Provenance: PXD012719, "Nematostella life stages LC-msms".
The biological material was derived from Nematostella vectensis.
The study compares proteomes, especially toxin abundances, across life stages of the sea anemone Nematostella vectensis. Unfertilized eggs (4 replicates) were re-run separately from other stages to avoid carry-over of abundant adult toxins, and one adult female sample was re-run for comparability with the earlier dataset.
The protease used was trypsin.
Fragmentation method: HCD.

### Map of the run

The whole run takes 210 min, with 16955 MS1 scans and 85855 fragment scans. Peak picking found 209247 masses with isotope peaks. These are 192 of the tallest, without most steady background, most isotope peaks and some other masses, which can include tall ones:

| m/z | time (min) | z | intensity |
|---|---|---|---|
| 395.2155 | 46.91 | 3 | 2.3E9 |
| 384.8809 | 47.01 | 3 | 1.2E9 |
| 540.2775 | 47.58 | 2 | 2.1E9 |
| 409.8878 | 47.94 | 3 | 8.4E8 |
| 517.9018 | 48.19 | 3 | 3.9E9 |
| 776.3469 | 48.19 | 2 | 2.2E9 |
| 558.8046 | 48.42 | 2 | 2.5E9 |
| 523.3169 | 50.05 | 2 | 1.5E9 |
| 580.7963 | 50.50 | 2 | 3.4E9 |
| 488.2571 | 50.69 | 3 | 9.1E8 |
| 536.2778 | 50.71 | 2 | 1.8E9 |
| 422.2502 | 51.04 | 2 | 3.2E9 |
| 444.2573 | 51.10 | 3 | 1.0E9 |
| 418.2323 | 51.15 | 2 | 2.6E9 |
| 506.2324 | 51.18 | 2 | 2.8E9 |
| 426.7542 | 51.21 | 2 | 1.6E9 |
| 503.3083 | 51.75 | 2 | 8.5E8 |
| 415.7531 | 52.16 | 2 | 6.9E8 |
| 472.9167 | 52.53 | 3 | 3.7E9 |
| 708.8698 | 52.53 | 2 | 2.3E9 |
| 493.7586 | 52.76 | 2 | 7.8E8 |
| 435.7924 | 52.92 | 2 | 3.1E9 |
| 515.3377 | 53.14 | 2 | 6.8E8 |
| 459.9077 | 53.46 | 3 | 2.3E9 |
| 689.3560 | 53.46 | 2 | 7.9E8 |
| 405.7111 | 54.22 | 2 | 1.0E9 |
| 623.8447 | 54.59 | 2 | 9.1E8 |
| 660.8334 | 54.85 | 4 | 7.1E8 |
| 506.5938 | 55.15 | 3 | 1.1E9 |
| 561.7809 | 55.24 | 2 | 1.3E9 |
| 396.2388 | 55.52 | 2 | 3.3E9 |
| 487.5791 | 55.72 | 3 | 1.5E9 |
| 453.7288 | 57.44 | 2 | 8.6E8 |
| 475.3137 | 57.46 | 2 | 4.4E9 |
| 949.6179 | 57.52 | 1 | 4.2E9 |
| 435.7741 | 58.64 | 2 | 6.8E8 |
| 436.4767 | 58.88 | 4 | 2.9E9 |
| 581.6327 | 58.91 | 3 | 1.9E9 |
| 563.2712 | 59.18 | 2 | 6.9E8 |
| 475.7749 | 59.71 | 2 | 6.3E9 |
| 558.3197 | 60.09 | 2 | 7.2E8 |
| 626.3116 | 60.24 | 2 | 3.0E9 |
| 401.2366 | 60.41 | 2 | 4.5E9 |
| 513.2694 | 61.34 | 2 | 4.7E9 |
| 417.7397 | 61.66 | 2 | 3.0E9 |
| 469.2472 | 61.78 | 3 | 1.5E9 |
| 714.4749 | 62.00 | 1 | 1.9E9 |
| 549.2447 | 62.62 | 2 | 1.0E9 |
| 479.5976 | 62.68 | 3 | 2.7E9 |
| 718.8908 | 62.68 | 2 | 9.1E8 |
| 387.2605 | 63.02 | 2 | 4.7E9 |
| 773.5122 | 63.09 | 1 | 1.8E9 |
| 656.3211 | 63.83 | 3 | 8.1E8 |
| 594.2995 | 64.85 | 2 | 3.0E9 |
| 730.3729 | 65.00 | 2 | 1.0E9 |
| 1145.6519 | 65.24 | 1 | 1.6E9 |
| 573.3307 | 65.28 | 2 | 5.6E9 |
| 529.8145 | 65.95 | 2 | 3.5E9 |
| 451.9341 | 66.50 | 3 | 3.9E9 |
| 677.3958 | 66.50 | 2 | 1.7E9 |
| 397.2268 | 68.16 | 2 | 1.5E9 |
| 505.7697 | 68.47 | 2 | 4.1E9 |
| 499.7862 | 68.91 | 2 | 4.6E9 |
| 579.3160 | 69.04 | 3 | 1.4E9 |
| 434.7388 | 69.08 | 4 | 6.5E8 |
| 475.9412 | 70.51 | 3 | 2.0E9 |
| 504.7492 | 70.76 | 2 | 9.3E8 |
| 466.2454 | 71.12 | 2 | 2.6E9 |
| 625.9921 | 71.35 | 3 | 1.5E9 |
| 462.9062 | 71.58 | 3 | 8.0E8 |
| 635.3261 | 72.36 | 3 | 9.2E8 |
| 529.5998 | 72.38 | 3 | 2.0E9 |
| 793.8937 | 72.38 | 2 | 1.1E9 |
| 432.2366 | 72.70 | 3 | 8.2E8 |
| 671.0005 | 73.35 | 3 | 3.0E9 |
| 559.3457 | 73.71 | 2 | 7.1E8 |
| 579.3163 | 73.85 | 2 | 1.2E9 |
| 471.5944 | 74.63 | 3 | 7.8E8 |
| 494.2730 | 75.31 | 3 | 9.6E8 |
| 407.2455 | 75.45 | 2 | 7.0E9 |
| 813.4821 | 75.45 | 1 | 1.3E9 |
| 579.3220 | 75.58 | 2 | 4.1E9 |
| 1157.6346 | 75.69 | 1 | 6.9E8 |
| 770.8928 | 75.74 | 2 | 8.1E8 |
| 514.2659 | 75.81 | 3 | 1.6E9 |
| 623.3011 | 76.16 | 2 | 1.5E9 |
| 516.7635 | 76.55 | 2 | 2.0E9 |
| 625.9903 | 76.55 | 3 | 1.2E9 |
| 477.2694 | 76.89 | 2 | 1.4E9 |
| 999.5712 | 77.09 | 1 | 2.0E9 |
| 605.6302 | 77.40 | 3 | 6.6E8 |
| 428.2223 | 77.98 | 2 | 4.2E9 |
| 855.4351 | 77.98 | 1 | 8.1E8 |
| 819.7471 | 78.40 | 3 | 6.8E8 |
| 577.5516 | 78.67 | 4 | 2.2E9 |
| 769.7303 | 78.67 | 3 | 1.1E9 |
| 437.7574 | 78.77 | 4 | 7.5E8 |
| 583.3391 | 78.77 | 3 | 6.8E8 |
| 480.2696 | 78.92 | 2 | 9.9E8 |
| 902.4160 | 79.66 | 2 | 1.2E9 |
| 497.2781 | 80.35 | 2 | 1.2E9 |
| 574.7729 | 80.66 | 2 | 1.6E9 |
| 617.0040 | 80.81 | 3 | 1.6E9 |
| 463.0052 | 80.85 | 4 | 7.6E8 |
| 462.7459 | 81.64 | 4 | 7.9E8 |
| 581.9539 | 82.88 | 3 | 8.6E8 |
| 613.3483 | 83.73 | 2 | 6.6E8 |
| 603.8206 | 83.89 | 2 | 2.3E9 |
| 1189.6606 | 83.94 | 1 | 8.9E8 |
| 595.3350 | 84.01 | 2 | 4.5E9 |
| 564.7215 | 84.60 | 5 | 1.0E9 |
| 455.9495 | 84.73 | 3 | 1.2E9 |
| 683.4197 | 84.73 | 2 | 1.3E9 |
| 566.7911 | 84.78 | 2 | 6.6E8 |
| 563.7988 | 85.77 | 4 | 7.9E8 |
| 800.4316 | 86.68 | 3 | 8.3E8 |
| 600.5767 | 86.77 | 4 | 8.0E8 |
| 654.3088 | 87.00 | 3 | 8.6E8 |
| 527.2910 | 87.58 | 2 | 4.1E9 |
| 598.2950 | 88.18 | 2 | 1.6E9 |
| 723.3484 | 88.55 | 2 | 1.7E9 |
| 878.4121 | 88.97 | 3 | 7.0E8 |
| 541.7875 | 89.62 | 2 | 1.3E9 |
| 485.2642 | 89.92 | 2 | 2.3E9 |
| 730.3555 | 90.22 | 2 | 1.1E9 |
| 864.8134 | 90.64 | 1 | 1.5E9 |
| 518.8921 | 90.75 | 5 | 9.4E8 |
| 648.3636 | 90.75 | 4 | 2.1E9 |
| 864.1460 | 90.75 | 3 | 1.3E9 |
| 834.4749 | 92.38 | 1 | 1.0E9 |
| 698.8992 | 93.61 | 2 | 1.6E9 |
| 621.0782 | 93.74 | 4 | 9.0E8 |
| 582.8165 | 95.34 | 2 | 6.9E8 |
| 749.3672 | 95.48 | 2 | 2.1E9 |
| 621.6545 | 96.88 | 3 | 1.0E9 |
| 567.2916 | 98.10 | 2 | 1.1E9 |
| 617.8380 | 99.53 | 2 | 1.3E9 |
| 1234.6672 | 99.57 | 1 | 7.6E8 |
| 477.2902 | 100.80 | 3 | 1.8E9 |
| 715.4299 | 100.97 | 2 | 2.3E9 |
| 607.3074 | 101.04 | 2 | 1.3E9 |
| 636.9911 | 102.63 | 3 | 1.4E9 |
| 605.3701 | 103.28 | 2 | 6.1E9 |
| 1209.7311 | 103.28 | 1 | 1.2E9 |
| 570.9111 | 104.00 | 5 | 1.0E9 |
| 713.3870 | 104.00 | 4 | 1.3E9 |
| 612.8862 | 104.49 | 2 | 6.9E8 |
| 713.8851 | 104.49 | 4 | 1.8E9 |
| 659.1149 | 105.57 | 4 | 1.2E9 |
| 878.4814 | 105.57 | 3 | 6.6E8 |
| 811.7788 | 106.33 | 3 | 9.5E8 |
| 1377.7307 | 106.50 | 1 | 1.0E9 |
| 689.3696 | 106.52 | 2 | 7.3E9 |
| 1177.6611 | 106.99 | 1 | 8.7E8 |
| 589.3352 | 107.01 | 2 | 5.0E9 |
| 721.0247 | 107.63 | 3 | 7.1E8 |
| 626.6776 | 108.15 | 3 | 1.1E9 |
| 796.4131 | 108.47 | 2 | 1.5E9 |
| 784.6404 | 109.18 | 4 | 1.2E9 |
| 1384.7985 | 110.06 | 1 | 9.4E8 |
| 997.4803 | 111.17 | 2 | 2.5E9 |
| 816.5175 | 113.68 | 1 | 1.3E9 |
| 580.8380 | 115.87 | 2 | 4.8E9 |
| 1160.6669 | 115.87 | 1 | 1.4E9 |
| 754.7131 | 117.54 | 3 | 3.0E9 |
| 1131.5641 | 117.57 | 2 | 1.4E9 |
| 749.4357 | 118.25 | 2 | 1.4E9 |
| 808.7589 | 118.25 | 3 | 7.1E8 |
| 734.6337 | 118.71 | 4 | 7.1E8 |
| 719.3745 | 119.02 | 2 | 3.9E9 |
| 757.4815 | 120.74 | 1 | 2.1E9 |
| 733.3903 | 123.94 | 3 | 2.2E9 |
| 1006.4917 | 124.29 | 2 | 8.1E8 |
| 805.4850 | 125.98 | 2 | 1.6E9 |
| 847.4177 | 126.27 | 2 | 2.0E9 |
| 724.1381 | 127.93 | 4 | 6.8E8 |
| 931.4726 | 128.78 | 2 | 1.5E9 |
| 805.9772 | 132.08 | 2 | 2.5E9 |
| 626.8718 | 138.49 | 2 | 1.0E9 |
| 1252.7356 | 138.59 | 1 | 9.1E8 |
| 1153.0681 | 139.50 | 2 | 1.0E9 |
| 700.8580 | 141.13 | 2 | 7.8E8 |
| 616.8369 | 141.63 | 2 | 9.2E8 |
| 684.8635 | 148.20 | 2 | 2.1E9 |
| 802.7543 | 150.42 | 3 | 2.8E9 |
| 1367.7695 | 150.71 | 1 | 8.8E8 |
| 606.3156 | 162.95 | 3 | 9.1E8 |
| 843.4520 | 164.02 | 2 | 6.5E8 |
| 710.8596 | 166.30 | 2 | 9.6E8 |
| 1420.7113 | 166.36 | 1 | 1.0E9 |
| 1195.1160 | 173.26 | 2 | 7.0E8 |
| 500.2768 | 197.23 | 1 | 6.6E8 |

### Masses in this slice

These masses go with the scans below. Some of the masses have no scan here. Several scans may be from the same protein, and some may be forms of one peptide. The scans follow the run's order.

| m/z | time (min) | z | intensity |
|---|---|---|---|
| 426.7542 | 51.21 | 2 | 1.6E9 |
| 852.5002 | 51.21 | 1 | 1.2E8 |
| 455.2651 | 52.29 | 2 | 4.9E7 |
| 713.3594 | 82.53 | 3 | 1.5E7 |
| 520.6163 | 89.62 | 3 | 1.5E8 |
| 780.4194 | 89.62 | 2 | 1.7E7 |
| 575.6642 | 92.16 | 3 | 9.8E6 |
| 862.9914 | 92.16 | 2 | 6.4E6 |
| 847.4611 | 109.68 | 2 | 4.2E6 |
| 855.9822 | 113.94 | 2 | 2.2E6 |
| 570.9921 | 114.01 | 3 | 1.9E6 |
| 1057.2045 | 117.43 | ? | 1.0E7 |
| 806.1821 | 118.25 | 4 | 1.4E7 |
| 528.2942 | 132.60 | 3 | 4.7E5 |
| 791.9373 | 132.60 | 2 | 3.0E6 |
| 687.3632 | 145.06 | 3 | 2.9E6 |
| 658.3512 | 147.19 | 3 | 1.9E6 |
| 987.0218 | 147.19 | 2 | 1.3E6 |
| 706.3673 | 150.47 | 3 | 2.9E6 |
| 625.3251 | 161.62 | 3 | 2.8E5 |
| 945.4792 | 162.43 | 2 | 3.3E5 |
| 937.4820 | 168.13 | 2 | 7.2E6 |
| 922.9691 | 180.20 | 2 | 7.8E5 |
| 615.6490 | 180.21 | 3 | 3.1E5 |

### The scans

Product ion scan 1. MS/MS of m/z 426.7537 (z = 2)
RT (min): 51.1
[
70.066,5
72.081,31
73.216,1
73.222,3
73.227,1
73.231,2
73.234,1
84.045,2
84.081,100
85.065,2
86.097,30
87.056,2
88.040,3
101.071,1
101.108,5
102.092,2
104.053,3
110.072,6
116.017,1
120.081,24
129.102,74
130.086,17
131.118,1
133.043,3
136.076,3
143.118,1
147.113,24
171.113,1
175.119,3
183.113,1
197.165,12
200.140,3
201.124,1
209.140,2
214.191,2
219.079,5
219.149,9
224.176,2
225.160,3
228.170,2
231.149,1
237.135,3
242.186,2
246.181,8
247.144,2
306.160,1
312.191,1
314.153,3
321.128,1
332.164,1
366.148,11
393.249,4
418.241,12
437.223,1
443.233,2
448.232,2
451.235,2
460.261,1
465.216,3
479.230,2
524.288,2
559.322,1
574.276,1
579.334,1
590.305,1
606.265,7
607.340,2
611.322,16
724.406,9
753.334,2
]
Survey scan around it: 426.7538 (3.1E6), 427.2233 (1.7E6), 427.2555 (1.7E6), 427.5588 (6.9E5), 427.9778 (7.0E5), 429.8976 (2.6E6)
Suggested sequence: KISMFVK
Est. probability: 99%
Runners-up: none close
Source protein: Vitellogenin (NEMVEDRAFT_v1g205229, A7S177)
Explained peaks:
- 147.113: y1
- 246.181: y2
- 393.249: y3
- 524.288: y4
- 611.322: y5
- 724.406: y6
- 242.186: b2
- 460.261: b4
- 129.102: y1-H2O
- 130.086: y1-NH3
- 228.170: y2-H2O
- 224.176: b2-H2O
- 225.160: b2-NH3
- 312.191: b3-NH3
- 443.233: b4-NH3
- 590.305: b5-NH3
- 101.108: a1
- 214.191: a2
- 418.241: prec-NH3^2
- 314.153: int(ISM-H2O)
- 332.164: int(ISM)
- 366.148: int(SMF)
- 465.216: int(SMFV)
- 479.230: int(ISMF)
- 72.081: immonium V
- 84.081: immonium K-NH3
- 86.097: immonium L/I
- 104.053: immonium M
- 120.081: immonium F

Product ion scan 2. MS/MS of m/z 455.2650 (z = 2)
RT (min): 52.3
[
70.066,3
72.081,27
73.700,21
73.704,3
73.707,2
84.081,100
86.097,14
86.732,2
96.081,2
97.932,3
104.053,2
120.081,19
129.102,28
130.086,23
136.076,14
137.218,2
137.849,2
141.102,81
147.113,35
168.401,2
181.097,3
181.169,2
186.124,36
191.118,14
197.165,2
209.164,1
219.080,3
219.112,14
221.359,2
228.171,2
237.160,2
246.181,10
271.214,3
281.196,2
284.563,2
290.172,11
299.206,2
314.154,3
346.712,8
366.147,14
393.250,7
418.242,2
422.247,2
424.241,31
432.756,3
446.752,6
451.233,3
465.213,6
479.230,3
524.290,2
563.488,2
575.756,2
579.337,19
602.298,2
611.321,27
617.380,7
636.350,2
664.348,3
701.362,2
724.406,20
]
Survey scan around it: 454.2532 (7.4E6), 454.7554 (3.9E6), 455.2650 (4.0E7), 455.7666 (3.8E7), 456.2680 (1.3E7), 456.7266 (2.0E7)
Against scan 1, the neutral mass is about 57.02 Da heavier. Recurring here: that scan's y1, y2, y3, y4, y5 and y6. Shifted by that mass: scan 1's b2 to 299.206.
Suggested sequence: K(cam)ISMFVK
Est. probability: 50%
Runners-up: (cam)-KISMFVK (confidence 35%)
Source protein: Vitellogenin (NEMVEDRAFT_v1g205229, A7S177)
Explained peaks (best match):
- 147.113: y1
- 246.181: y2
- 393.250: y3
- 524.290: y4
- 611.321: y5
- 724.406: y6
- 299.206: b2
- 664.348: b5
- 129.102: y1-H2O
- 130.086: y1-NH3
- 228.171: y2-H2O
- 281.196: b2-H2O
- 271.214: a2
- 636.350: a5
- 446.752: prec-NH3^2
- 366.147: int(SMF)
- 465.213: int(SMFV)
- 479.230: int(ISMF)
- 72.081: immonium V
- 84.081: immonium K-NH3
- 86.097: immonium L/I
- 104.053: immonium M
- 120.081: immonium F

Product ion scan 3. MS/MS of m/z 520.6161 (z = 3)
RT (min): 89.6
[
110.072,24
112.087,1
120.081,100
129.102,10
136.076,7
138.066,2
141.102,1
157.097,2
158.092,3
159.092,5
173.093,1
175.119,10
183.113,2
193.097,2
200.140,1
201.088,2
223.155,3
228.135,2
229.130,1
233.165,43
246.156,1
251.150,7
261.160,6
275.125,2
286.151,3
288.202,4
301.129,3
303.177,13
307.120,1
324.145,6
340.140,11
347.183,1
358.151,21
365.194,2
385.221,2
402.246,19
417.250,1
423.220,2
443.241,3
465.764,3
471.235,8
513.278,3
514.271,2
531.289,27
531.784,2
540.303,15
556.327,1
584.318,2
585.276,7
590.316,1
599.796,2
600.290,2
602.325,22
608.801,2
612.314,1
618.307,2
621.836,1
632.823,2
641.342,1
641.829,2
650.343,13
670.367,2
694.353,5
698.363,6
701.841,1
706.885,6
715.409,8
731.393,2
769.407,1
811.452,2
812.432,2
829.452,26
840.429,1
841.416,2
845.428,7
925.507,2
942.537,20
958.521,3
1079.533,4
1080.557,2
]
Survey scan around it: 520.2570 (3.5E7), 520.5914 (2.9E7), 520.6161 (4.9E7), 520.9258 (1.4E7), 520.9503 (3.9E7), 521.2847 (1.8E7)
Suggested sequence: FLGYHLNIAEVGAR
Est. probability: 99%
Runners-up: none close
Source protein: Vitellogenin (NEMVEDRAFT_v1g205229, A7S177)
Explained peaks:
- 175.119: y1
- 246.156: y2
- 303.177: y3
- 402.246: y4
- 531.289: y5
- 602.325: y6
- 715.409: y7
- 829.452: y8
- 942.537: y9
- 540.303: y10^2
- 621.836: y11^2
- 650.343: y12^2
- 706.885: y13^2
- 261.160: b2
- 618.307: b5
- 731.393: b6
- 845.428: b7
- 423.220: b7^2
- 958.521: b8
- 158.092: y1-NH3
- 229.130: y2-NH3
- 286.151: y3-NH3
- 385.221: y4-NH3
- 513.278: y5-H2O
- 584.318: y6-H2O
- 812.432: y8-NH3
- 925.507: y9-NH3
- 531.784: y10-NH3^2
- 641.342: y12-H2O^2
- 641.829: y12-NH3^2
- 600.290: b5-H2O
- 233.165: a2
- 129.102: int(VG-CO)
- 157.097: int(VG)
- 173.093: int(AE-CO)
- 200.140: int(LN-CO)
- 201.088: int(AE)
- 223.155: int(HL-CO)
- 228.135: int(LN)
- 251.150: int(HL)
- 301.129: int(YH)
- 358.151: int(GYH)
- 365.194: int(HLN)
- 471.235: int(LGYH)
- 110.072: immonium H
- 112.087: immonium R-NH3
- 120.081: immonium F
- 136.076: immonium Y

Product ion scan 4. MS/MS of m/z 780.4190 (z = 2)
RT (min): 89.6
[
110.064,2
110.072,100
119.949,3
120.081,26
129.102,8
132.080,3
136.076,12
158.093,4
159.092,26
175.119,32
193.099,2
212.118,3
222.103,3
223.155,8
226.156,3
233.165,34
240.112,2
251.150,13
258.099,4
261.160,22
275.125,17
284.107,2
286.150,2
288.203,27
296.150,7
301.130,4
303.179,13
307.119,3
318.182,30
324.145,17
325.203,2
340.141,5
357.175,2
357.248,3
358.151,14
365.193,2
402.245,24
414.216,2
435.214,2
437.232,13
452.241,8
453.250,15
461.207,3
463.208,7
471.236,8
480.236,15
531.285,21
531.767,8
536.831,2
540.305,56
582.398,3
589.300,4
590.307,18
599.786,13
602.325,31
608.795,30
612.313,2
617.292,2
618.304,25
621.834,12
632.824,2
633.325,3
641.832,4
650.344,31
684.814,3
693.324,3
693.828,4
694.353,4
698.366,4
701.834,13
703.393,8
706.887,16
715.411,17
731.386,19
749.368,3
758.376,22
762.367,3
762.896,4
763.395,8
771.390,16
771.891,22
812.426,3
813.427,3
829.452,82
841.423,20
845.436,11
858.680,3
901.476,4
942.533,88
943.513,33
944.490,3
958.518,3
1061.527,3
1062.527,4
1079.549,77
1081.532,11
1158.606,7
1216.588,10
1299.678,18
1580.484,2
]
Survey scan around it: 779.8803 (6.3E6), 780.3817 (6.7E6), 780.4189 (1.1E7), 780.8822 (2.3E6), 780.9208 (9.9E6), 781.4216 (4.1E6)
Same neutral mass as scan 3, at another charge and at about the same time. Shared peaks include scan 3's y6, y7, y8, y9, y10^2, y11^2, y12^2 and y13^2.
Suggested sequence: FLGYHLNIAEVGAR
Est. probability: 99%
Runners-up: none close
Source protein: Vitellogenin (NEMVEDRAFT_v1g205229, A7S177)
Explained peaks:
- 175.119: y1
- 303.179: y3
- 402.245: y4
- 531.285: y5
- 602.325: y6
- 715.411: y7
- 829.452: y8
- 942.533: y9
- 540.305: y10^2
- 621.834: y11^2
- 1299.678: y12
- 650.344: y12^2
- 706.887: y13^2
- 261.160: b2
- 318.182: b3
- 618.304: b5
- 731.386: b6
- 845.436: b7
- 958.518: b8
- 1158.606: b10
- 158.093: y1-NH3
- 286.150: y3-NH3
- 812.426: y8-NH3
- 641.832: y12-NH3^2
- 698.366: y13-NH3^2
- 414.216: b7-H2O^2
- 233.165: a2
- 590.307: a5
- 703.393: a6
- 223.155: int(HL-CO)
- 251.150: int(HL)
- 301.130: int(YH)
- 357.175: int(AEVG)
- 358.151: int(GYH)
- 365.193: int(HLN)
- 471.236: int(LGYH)
- 110.072: immonium H
- 120.081: immonium F
- 136.076: immonium Y
- 813.427: y8-NH3 isotope

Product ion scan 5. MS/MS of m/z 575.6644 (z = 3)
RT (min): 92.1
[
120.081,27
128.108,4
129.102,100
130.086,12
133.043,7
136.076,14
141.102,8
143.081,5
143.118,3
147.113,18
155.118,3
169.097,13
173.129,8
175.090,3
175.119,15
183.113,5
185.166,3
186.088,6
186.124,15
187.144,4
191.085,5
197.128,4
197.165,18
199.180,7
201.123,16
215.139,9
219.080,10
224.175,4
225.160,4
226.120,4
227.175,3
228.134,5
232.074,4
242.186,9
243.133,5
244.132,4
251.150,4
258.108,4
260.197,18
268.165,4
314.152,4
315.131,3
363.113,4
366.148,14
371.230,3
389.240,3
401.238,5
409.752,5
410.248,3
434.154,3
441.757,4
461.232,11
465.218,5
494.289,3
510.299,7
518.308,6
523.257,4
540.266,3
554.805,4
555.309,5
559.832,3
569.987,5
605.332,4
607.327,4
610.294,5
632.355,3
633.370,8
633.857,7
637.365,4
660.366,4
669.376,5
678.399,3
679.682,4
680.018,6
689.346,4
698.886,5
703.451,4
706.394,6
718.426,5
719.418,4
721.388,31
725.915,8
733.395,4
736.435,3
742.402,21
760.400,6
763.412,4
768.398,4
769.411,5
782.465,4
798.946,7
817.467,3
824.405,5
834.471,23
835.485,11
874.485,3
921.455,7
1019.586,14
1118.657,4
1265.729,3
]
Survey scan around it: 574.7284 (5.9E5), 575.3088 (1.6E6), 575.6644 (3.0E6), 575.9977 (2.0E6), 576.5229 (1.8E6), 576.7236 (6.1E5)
Compared with scan 1, this peptide measures about 872.48 Da heavier. Shared peaks include that scan's b2 and y1. Shifted by that mass: scan 1's y2 to 1118.657 (y9 here), y3 to 1265.729 (y10 here).
Suggested sequence: KISMFVK(cam)LFGQELK
Est. probability: 90%
Runners-up: none close
Source protein: Vitellogenin (NEMVEDRAFT_v1g205229, A7S177)
Explained peaks:
- 147.113: y1
- 260.197: y2
- 389.240: y3
- 721.388: y6
- 834.471: y7
- 1019.586: y8
- 510.299: y8^2
- 1118.657: y9
- 559.832: y9^2
- 1265.729: y10
- 633.370: y10^2
- 698.886: y11^2
- 742.402: y12^2
- 798.946: y13^2
- 242.186: b2
- 607.327: b5
- 706.394: b6
- 733.395: b12^2
- 129.102: y1-H2O
- 130.086: y1-NH3
- 371.230: y3-H2O
- 224.175: b2-H2O
- 225.160: b2-NH3
- 874.485: b7-NH3
- 494.289: b8-NH3^2
- 660.366: b11-NH3^2
- 678.399: a6
- 569.987: prec-NH3^3
- 315.131: int(GQE)
- 366.148: int(SMF)
- 465.218: int(SMFV)
- 120.081: immonium F

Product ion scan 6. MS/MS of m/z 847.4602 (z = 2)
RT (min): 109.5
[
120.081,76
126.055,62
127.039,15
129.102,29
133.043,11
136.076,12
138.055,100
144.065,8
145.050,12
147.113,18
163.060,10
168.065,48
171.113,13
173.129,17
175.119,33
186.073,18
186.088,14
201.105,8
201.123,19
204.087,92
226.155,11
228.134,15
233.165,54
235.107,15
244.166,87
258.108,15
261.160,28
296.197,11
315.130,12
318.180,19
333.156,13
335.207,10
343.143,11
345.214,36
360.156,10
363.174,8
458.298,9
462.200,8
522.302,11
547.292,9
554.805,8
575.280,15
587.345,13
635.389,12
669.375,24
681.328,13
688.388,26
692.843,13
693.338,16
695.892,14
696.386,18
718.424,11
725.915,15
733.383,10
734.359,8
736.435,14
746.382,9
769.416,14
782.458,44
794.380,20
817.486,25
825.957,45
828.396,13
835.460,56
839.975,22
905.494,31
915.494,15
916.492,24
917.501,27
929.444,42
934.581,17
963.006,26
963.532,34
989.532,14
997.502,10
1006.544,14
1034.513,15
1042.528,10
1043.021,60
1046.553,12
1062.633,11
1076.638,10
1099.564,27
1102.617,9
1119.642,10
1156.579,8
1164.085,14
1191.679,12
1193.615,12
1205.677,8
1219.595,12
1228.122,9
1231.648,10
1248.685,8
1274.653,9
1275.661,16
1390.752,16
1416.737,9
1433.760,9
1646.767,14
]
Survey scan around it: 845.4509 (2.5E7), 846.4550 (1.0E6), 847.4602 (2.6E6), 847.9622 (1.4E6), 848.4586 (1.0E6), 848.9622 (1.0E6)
Suggested sequence: LFGQELK(carb)FTEITPK
Est. probability: 90%
Runners-up: none close
Source protein: Vitellogenin (NEMVEDRAFT_v1g205229, A7S177)
Explained peaks:
- 147.113: y1
- 244.166: y2
- 345.214: y3
- 458.298: y4
- 587.345: y5
- 688.388: y6
- 835.460: y7
- 1119.642: y9
- 1248.685: y10
- 1433.760: y12
- 261.160: b2
- 318.180: b3
- 575.280: b5
- 1006.544: b8
- 129.102: y1-H2O
- 226.155: y2-H2O
- 989.532: y8-NH3
- 1102.617: y9-NH3
- 1231.648: y10-NH3
- 1416.737: y12-NH3
- 1219.595: b10-NH3
- 233.165: a2
- 547.292: a5
- 315.130: int(GQE)
- 333.156: int(FGQ)
- 462.200: int(FGQE)
- 120.081: immonium F

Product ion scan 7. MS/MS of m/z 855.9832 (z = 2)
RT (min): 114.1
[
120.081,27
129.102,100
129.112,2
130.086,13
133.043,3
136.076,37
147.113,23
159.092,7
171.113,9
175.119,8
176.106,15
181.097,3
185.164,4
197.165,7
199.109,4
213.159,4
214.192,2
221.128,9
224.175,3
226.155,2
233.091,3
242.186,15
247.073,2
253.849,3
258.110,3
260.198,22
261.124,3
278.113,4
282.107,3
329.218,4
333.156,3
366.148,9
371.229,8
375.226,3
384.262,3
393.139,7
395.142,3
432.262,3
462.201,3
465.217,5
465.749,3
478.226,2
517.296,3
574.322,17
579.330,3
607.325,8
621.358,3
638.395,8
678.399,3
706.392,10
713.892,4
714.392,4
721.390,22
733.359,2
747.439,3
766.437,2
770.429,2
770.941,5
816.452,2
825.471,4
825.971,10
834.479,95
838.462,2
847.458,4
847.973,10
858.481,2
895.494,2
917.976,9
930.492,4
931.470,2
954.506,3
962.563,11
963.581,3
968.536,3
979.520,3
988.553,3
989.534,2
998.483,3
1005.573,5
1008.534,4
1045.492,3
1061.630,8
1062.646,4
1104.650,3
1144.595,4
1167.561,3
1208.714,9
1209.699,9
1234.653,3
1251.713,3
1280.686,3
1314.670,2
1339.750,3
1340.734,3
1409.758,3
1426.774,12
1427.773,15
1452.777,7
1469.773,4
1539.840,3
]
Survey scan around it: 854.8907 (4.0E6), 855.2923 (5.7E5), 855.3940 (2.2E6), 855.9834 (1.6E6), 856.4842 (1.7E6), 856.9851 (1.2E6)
Against scan 5, this peptide measures about 14.02 Da lighter. The peaks in common include that scan's b2, b5, b6, y1, y2, y6 and y7. Moved by the same mass: that scan's y8 to 1005.573, y9 to 1104.650, y10 to 1251.713.
Suggested sequence: KISMFVK(carb)LFGQELK
Est. probability: 90%
Runners-up: none close
Source protein: Vitellogenin (NEMVEDRAFT_v1g205229, A7S177)
Explained peaks:
- 147.113: y1
- 260.198: y2
- 517.296: y4
- 574.322: y5
- 721.390: y6
- 834.479: y7
- 1005.573: y8
- 1104.650: y9
- 1251.713: y10
- 1469.773: y12
- 242.186: b2
- 329.218: b3
- 607.325: b5
- 706.392: b6
- 129.102: y1-H2O
- 130.086: y1-NH3
- 371.229: y3-H2O
- 816.452: y7-H2O
- 988.553: y8-NH3
- 1452.777: y12-NH3
- 224.175: b2-H2O
- 214.192: a2
- 579.330: a5
- 678.399: a6
- 847.458: prec-NH3^2
- 333.156: int(FGQ)
- 366.148: int(SMF)
- 384.262: int(VK(carb)L)
- 432.262: int(K(carb)LF)
- 462.201: int(FGQE)
- 465.217: int(SMFV)
- 120.081: immonium F

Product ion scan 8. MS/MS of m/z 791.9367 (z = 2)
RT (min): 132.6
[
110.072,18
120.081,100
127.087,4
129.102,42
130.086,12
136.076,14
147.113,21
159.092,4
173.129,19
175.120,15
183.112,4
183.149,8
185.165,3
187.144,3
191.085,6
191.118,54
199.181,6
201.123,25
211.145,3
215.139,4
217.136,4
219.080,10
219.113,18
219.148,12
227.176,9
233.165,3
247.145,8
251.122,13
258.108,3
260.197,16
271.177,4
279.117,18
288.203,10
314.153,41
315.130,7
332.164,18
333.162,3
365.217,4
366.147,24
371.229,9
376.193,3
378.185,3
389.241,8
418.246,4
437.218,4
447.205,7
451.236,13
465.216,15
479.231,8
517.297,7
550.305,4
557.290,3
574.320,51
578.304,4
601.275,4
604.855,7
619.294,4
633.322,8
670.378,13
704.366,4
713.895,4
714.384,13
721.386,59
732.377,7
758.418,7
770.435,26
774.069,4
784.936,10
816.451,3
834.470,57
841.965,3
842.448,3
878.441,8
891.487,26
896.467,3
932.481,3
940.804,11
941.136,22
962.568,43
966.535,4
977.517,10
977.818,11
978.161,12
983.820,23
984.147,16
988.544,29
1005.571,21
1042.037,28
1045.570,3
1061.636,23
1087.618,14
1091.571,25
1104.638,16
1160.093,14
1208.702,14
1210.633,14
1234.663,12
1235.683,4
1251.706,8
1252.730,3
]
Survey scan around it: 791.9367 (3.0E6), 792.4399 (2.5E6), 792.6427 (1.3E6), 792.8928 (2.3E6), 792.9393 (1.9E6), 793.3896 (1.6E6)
Against scan 7, this peptide measures about 128.09 Da lighter. Shared peaks include scan 7's y2, y4, y5, y6, y7, y8, y9 and y10. Moved by the same mass: scan 7's b3 to 201.123 (b2 here), b5 to 479.231 (b4 here), b6 to 578.304 (b5 here).
Suggested sequence: ISMFVK(carb)LFGQELK
Est. probability: 90%
Runners-up: none close
Source protein: Vitellogenin (NEMVEDRAFT_v1g205229, A7S177)
Explained peaks:
- 147.113: y1
- 260.197: y2
- 389.241: y3
- 517.297: y4
- 574.320: y5
- 721.386: y6
- 834.470: y7
- 1005.571: y8
- 1104.638: y9
- 1251.706: y10
- 201.123: b2
- 332.164: b3
- 479.231: b4
- 578.304: b5
- 129.102: y1-H2O
- 130.086: y1-NH3
- 371.229: y3-H2O
- 557.290: y5-NH3
- 704.366: y6-NH3
- 988.544: y8-NH3
- 1087.618: y9-NH3
- 183.112: b2-H2O
- 314.153: b3-H2O
- 732.377: b6-NH3
- 173.129: a2
- 451.236: a4
- 550.305: a5
- 191.085: int(SM-CO)
- 219.080: int(SM)
- 219.148: int(FV-CO)
- 247.145: int(FV)
- 251.122: int(MF-CO)
- 258.108: int(QE)
- 271.177: int(VK(carb))
- 279.117: int(MF)
- 315.130: int(GQE)
- 366.147: int(SMF)
- 378.185: int(MFV)
- 418.246: int(FVK(carb))
- 465.216: int(SMFV)
- 120.081: immonium F

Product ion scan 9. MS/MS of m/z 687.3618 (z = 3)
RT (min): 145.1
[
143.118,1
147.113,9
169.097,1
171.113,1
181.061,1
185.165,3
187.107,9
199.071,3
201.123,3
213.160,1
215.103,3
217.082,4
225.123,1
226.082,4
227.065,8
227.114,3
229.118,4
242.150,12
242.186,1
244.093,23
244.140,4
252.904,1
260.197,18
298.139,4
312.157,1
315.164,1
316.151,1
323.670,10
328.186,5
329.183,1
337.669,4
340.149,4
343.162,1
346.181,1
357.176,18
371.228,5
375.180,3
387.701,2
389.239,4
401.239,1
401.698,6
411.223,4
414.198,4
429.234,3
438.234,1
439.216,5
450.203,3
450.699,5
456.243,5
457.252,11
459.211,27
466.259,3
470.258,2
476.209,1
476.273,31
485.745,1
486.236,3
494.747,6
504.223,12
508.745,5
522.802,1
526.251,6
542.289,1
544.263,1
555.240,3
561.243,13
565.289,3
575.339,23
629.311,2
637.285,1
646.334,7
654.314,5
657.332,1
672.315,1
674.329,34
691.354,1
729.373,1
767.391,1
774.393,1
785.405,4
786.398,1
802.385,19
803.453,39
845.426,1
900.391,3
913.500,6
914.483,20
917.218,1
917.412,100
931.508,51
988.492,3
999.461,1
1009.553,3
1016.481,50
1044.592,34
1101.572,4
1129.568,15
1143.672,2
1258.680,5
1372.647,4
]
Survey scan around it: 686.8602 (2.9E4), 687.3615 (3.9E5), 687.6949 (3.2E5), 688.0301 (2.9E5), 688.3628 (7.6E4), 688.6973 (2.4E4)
Suggested sequence: ARM(ox)EGLQDVIQDIVSEIK
Est. probability: 99%
Runners-up: none close
Source protein: Vitellogenin (NEMVEDRAFT_v1g205229, A7S177)
Explained peaks:
- 147.113: y1
- 260.197: y2
- 389.239: y3
- 476.273: y4
- 575.339: y5
- 803.453: y7
- 931.508: y8
- 466.259: y8^2
- 1044.592: y9
- 522.802: y9^2
- 1143.672: y10
- 1258.680: y11
- 375.180: b3
- 504.223: b4
- 561.243: b5
- 674.329: b6
- 337.669: b6^2
- 802.385: b7
- 401.698: b7^2
- 917.412: b8
- 459.211: b8^2
- 1016.481: b9
- 508.745: b9^2
- 1129.568: b10
- 565.289: b10^2
- 629.311: b11^2
- 1372.647: b12
- 242.186: y2-H2O
- 371.228: y3-H2O
- 913.500: y8-H2O
- 914.483: y8-NH3
- 457.252: y8-H2O^2
- 900.391: b8-NH3
- 450.203: b8-H2O^2
- 450.699: b8-NH3^2
- 999.461: b9-NH3
- 646.334: a6
- 774.393: a7
- 988.492: a9
- 1101.572: a10
- 143.118: int(GL-CO)
- 169.097: int(VS-H2O)
- 171.113: int(GL)
- 185.165: int(VI-CO)
- 187.107: int(VS)
- 199.071: int(SE-H2O)
- 201.123: int(DI-CO)
- 213.160: int(VI)
- 215.103: int(DV)
- 217.082: int(SE)
- 229.118: int(DI)
- 242.150: int(LQ)
- 244.093: int(QD)
- 298.139: int(VSE-H2O)
- 316.151: int(VSE)
- 328.186: int(DVI)
- 343.162: int(QDV)
- 357.176: int(LQD)
- 414.198: int(GLQD)
- 429.234: int(IVSE)
- 456.243: int(LQDV)
- 470.258: int(IQDI)

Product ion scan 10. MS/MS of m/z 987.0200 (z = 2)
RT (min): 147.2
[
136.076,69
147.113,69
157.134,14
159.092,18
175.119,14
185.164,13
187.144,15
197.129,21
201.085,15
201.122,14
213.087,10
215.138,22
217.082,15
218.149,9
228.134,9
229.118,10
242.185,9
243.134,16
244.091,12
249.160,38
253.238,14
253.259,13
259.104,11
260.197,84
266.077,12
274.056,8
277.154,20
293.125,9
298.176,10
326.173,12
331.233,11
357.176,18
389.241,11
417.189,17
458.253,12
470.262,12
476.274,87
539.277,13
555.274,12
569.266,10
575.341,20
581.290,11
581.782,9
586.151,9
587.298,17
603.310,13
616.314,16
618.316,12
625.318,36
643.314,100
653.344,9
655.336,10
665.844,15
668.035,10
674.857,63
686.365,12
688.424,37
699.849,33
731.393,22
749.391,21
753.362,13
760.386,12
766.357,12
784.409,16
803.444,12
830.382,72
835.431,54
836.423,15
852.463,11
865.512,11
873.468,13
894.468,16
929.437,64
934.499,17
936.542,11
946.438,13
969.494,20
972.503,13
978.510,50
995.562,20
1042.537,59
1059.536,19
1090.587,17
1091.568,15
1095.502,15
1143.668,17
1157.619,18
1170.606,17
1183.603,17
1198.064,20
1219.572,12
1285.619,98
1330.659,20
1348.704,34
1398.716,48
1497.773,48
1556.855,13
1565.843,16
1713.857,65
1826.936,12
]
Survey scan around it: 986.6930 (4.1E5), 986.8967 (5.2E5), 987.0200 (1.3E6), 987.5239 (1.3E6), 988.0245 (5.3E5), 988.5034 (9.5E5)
Relative to scan 9, the neutral mass is about 87.04 Da lighter. Shared peaks include that scan's y1, y2, y3, y4, y5, y7 and y10. Shifted by that mass: that scan's b4 to 417.189 (b3 here), b6 to 587.298 (b5 here), b8 to 830.382 (b7 here), b10 to 1042.537 (b9 here), b12 to 1285.619 (b11 here).
Suggested sequence: RMEGLQDVIQDIVSEIK
Est. probability: 99%
Runners-up: none close
Source protein: Vitellogenin (NEMVEDRAFT_v1g205229, A7S177)
Explained peaks:
- 147.113: y1
- 260.197: y2
- 389.241: y3
- 476.274: y4
- 575.341: y5
- 688.424: y6
- 803.444: y7
- 1143.668: y10
- 1556.855: y14
- 417.189: b3
- 587.298: b5
- 830.382: b7
- 1042.537: b9
- 1170.606: b10
- 1285.619: b11
- 643.314: b11^2
- 1398.716: b12
- 699.849: b12^2
- 1497.773: b13
- 749.391: b13^2
- 1713.857: b15
- 1826.936: b16
- 242.185: y2-H2O
- 978.510: prec-NH3^2
- 201.122: int(DI-CO)
- 215.138: int(EI-CO)
- 217.082: int(SE)
- 229.118: int(DI)
- 243.134: int(EI)
- 244.091: int(QD)
- 357.176: int(LQD)
- 470.262: int(IQDI)

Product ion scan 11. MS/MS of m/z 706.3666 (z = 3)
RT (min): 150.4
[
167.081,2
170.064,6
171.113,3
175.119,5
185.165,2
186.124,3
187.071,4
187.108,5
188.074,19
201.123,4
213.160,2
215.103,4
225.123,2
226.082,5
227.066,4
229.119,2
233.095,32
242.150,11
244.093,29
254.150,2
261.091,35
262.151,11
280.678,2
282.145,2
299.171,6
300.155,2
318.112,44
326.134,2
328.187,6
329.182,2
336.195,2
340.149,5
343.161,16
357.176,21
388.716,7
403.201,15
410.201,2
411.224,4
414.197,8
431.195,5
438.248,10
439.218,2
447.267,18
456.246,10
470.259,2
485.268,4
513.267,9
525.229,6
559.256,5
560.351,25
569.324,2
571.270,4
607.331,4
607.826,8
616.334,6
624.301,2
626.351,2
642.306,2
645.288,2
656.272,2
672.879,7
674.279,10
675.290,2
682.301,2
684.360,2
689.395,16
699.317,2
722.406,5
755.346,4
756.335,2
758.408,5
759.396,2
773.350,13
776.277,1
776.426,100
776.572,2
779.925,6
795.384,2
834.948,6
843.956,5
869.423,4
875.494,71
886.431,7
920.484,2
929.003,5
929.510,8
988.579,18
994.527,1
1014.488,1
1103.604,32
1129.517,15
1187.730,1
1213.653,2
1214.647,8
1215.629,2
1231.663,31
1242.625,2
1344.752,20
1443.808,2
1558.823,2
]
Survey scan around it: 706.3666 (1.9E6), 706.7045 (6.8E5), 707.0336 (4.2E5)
Suggested sequence: MEGLQDVIQDIVSEIK(cam)SR
Est. probability: 90%
Runners-up: none close
Source protein: Vitellogenin (NEMVEDRAFT_v1g205229, A7S177)
Explained peaks:
- 175.119: y1
- 262.151: y2
- 447.267: y3
- 560.351: y4
- 280.678: y4^2
- 689.395: y5
- 776.426: y6
- 388.716: y6^2
- 875.494: y7
- 438.248: y7^2
- 988.579: y8
- 1103.604: y9
- 1231.663: y10
- 616.334: y10^2
- 1344.752: y11
- 672.879: y11^2
- 1443.808: y12
- 722.406: y12^2
- 1558.823: y13
- 779.925: y13^2
- 843.956: y14^2
- 929.003: y16^2
- 261.091: b2
- 318.112: b3
- 431.195: b4
- 559.256: b5
- 674.279: b6
- 773.350: b7
- 886.431: b8
- 1014.488: b9
- 1129.517: b10
- 336.195: y5-H2O^2
- 758.408: y6-H2O
- 759.396: y6-NH3
- 1213.653: y10-H2O
- 1214.647: y10-NH3
- 607.331: y10-H2O^2
- 607.826: y10-NH3^2
- 834.948: y14-H2O^2
- 920.484: y16-NH3^2
- 656.272: b6-H2O
- 755.346: b7-H2O
- 233.095: a2
- 403.201: a4
- 171.113: int(GL)
- 185.165: int(VI-CO)
- 187.071: int(EG)
- 187.108: int(VS)
- 201.123: int(DI-CO)
- 213.160: int(VI)
- 215.103: int(DV)
- 229.119: int(DI)
- 242.150: int(LQ)
- 244.093: int(QD)
- 282.145: int(EGL-H2O)
- 299.171: int(GLQ)
- 300.155: int(EGL)
- 328.187: int(DVI)
- 343.161: int(QDV)
- 357.176: int(LQD)
- 414.197: int(GLQD)
- 456.246: int(LQDV)
- 470.259: int(IQDI)
- 929.510: y16^2 isotope

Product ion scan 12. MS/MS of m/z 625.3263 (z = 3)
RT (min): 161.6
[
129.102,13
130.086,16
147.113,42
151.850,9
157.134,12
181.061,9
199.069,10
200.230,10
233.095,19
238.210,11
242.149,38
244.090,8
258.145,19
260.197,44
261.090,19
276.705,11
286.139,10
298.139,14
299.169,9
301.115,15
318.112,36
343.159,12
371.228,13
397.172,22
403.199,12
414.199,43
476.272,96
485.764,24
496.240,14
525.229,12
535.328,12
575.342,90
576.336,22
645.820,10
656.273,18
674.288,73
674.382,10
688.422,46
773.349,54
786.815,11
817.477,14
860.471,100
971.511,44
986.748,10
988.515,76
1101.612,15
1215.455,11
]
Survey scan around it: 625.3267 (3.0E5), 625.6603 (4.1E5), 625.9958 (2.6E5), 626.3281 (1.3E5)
Against scan 10, this peptide measures about 99.07 Da lighter. The peaks in common include that scan's y1, y2, y4, y5 and y6. Shifted by that mass: that scan's b3 to 318.112.
Suggested sequence: MEGLQDVIQD(cam)IVSEIK
Est. probability: 90%
Runners-up: none close
Source protein: Vitellogenin (NEMVEDRAFT_v1g205229, A7S177)
Explained peaks:
- 147.113: y1
- 260.197: y2
- 476.272: y4
- 575.342: y5
- 688.422: y6
- 860.471: y7
- 1101.612: y9
- 261.090: b2
- 318.112: b3
- 674.288: b6
- 773.349: b7
- 129.102: y1-H2O
- 130.086: y1-NH3
- 371.228: y3-H2O
- 971.511: y8-NH3
- 485.764: y8-H2O^2
- 656.273: b6-H2O
- 233.095: a2
- 242.149: int(LQ)
- 244.090: int(QD)
- 258.145: int(D(cam)I-CO)
- 286.139: int(D(cam)I)
- 299.169: int(GLQ)
- 301.115: int(QD(cam))
- 343.159: int(QDV)
- 414.199: int(IQD(cam))

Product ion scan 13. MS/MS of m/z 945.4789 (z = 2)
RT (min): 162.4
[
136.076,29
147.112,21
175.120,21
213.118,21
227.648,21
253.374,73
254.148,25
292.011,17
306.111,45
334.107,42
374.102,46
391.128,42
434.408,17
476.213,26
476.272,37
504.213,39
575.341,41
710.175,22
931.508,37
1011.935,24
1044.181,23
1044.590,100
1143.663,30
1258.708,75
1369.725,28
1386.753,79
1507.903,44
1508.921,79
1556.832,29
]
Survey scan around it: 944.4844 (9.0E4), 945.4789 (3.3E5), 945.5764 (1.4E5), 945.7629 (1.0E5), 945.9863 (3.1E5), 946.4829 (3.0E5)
Compared with scan 12, the neutral mass is about 15.99 Da heavier. The peaks in common include that scan's y1, y4 and y5. Shifted by that mass: scan 12's b3 to 334.107 (b2 here).
Suggested sequence: (cam)-M(ox)EGLQDVIQDIVSEIK
Est. probability: 65%
Runners-up: M(ox)E(cam)GLQDVIQDIVSEIK (confidence 10%)
Source protein: Vitellogenin (NEMVEDRAFT_v1g205229, A7S177), if the peptide is right
Explained peaks (best match):
- 147.112: y1
- 476.272: y4
- 575.341: y5
- 931.508: y8
- 1044.590: y9
- 1143.663: y10
- 1258.708: y11
- 1386.753: y12
- 334.107: b2
- 391.128: b3
- 504.213: b4
- 1369.725: y12-NH3
- 306.111: a2

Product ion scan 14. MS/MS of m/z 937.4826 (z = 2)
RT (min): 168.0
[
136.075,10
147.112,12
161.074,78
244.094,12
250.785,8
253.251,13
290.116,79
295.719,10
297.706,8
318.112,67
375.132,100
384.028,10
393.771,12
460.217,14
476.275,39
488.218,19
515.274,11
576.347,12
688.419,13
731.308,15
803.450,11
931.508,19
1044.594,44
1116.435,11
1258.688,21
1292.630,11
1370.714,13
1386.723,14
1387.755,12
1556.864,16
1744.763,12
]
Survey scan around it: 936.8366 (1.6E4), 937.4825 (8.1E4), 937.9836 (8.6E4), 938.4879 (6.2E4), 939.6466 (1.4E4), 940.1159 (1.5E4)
The same neutral mass as scan 12, in a different charge state, but 6 min later. A modification may sit on another residue here, which would move the fragments between the two sites. Recurring here: that scan's y1, y4 and y6.
Suggested sequence: (cam)-MEGLQDVIQDIVSEIK
Est. probability: 60%
Runners-up: M(cam)EGLQDVIQDIVSEIK (confidence 10%); ME(cam)GLQDVIQDIVSEIK (confidence 5%)
Source protein: Vitellogenin (NEMVEDRAFT_v1g205229, A7S177), if the peptide is right
Explained peaks (best match):
- 147.112: y1
- 476.275: y4
- 688.419: y6
- 803.450: y7
- 931.508: y8
- 1044.594: y9
- 1258.688: y11
- 1556.864: y14
- 318.112: b2
- 375.132: b3
- 488.218: b4
- 731.308: b6
- 161.074: a1
- 290.116: a2
- 244.094: int(QD)

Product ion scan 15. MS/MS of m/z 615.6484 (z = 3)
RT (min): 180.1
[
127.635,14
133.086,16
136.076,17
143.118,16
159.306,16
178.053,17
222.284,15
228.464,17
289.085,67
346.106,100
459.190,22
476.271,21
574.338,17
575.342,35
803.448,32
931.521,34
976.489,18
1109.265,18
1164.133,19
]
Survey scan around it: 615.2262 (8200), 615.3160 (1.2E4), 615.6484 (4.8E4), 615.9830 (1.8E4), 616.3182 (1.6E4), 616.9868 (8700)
Suggested sequence: (fo)-MEGLQDVIQDIVSEIK
Est. probability: 40%
Runners-up: none close
Source protein: Vitellogenin (NEMVEDRAFT_v1g205229, A7S177), if the peptide is right
Explained peaks:
- 476.271: y4
- 575.342: y5
- 803.448: y7
- 931.521: y8
- 289.085: b2
- 346.106: b3
- 459.190: b4

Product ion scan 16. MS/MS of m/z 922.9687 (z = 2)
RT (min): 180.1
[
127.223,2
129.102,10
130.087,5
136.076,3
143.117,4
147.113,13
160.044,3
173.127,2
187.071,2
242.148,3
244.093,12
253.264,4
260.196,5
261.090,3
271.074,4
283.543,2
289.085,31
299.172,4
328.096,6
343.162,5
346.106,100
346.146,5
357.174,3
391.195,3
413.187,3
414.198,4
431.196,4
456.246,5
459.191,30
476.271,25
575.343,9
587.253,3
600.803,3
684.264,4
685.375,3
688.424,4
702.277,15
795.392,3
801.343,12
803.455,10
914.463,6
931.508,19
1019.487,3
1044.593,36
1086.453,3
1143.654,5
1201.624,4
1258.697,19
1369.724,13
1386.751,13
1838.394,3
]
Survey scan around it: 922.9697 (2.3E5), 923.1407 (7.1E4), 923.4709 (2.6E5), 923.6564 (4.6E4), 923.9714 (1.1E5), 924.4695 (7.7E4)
Compared with scan 12, the neutral mass is about 29.03 Da lighter. The peaks in common include scan 12's y1, y2, y4, y5 and y6. Shifted by that mass: that scan's b3 to 289.085 (b2 here).
Suggested sequence: (fo)-MEGLQDVIQDIVSEIK
Est. probability: 85%
Runners-up: none close
Source protein: Vitellogenin (NEMVEDRAFT_v1g205229, A7S177)
Explained peaks:
- 147.113: y1
- 260.196: y2
- 476.271: y4
- 575.343: y5
- 688.424: y6
- 803.455: y7
- 931.508: y8
- 1044.593: y9
- 1143.654: y10
- 1258.697: y11
- 1386.751: y12
- 160.044: b1
- 289.085: b2
- 346.106: b3
- 459.191: b4
- 587.253: b5
- 702.277: b6
- 801.343: b7
- 129.102: y1-H2O
- 130.087: y1-NH3
- 1369.724: y12-NH3
- 271.074: b2-H2O
- 328.096: b3-H2O
- 684.264: b6-H2O
- 261.090: a2
- 431.196: a4
- 914.463: prec-NH3^2
- 187.071: int(EG)
- 242.148: int(LQ)
- 244.093: int(QD)
- 299.172: int(GLQ)
- 343.162: int(QDV)
- 357.174: int(LQD)
- 414.198: int(GLQD)
- 456.246: int(LQDV)

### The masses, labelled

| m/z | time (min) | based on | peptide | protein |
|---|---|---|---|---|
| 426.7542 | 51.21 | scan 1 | KISMFVK | Vitellogenin (A7S177) |
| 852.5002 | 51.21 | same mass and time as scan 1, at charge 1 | KISMFVK | Vitellogenin (A7S177) |
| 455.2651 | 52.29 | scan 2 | K(cam)ISMFVK (site uncertain) | Vitellogenin (A7S177) |
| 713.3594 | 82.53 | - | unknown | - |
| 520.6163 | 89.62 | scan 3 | FLGYHLNIAEVGAR | Vitellogenin (A7S177) |
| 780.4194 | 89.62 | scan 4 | FLGYHLNIAEVGAR | Vitellogenin (A7S177) |
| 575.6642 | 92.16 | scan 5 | KISMFVK(cam)LFGQELK | Vitellogenin (A7S177) |
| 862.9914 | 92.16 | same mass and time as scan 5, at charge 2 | KISMFVK(cam)LFGQELK | Vitellogenin (A7S177) |
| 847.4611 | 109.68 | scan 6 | LFGQELK(carb)FTEITPK | Vitellogenin (A7S177) |
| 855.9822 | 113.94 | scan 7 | KISMFVK(carb)LFGQELK | Vitellogenin (A7S177) |
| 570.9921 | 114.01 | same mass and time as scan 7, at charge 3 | KISMFVK(carb)LFGQELK | Vitellogenin (A7S177) |
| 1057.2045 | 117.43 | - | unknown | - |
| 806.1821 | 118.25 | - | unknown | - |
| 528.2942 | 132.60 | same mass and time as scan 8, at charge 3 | ISMFVK(carb)LFGQELK | Vitellogenin (A7S177) |
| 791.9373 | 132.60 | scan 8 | ISMFVK(carb)LFGQELK | Vitellogenin (A7S177) |
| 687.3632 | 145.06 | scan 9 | ARM(ox)EGLQDVIQDIVSEIK | Vitellogenin (A7S177) |
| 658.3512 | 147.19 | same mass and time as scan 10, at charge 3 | RMEGLQDVIQDIVSEIK | Vitellogenin (A7S177) |
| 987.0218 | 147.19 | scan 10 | RMEGLQDVIQDIVSEIK | Vitellogenin (A7S177) |
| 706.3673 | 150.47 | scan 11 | MEGLQDVIQDIVSEIK(cam)SR | Vitellogenin (A7S177) |
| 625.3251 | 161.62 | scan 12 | MEGLQDVIQD(cam)IVSEIK | Vitellogenin (A7S177) |
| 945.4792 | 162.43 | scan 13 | (cam)-M(ox)EGLQDVIQDIVSEIK (uncertain) | Vitellogenin (A7S177), if the peptide is right |
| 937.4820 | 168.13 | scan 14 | (cam)-MEGLQDVIQDIVSEIK (uncertain) | Vitellogenin (A7S177), if the peptide is right |
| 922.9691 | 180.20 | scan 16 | (fo)-MEGLQDVIQDIVSEIK | Vitellogenin (A7S177) |
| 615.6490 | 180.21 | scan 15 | (fo)-MEGLQDVIQDIVSEIK (only a guess) | Vitellogenin (A7S177), if the peptide is right |

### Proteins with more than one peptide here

- Scans 1, 2, 3, 4, 5, 6, 7, 8, 9, 10, 11, 12 and 16: 9 peptides of Vitellogenin (NEMVEDRAFT_v1g205229, A7S177). These scans cover residues 754-785 and 838-858 of its 1488 residues. Scans 13, 14 and 15 may belong here too.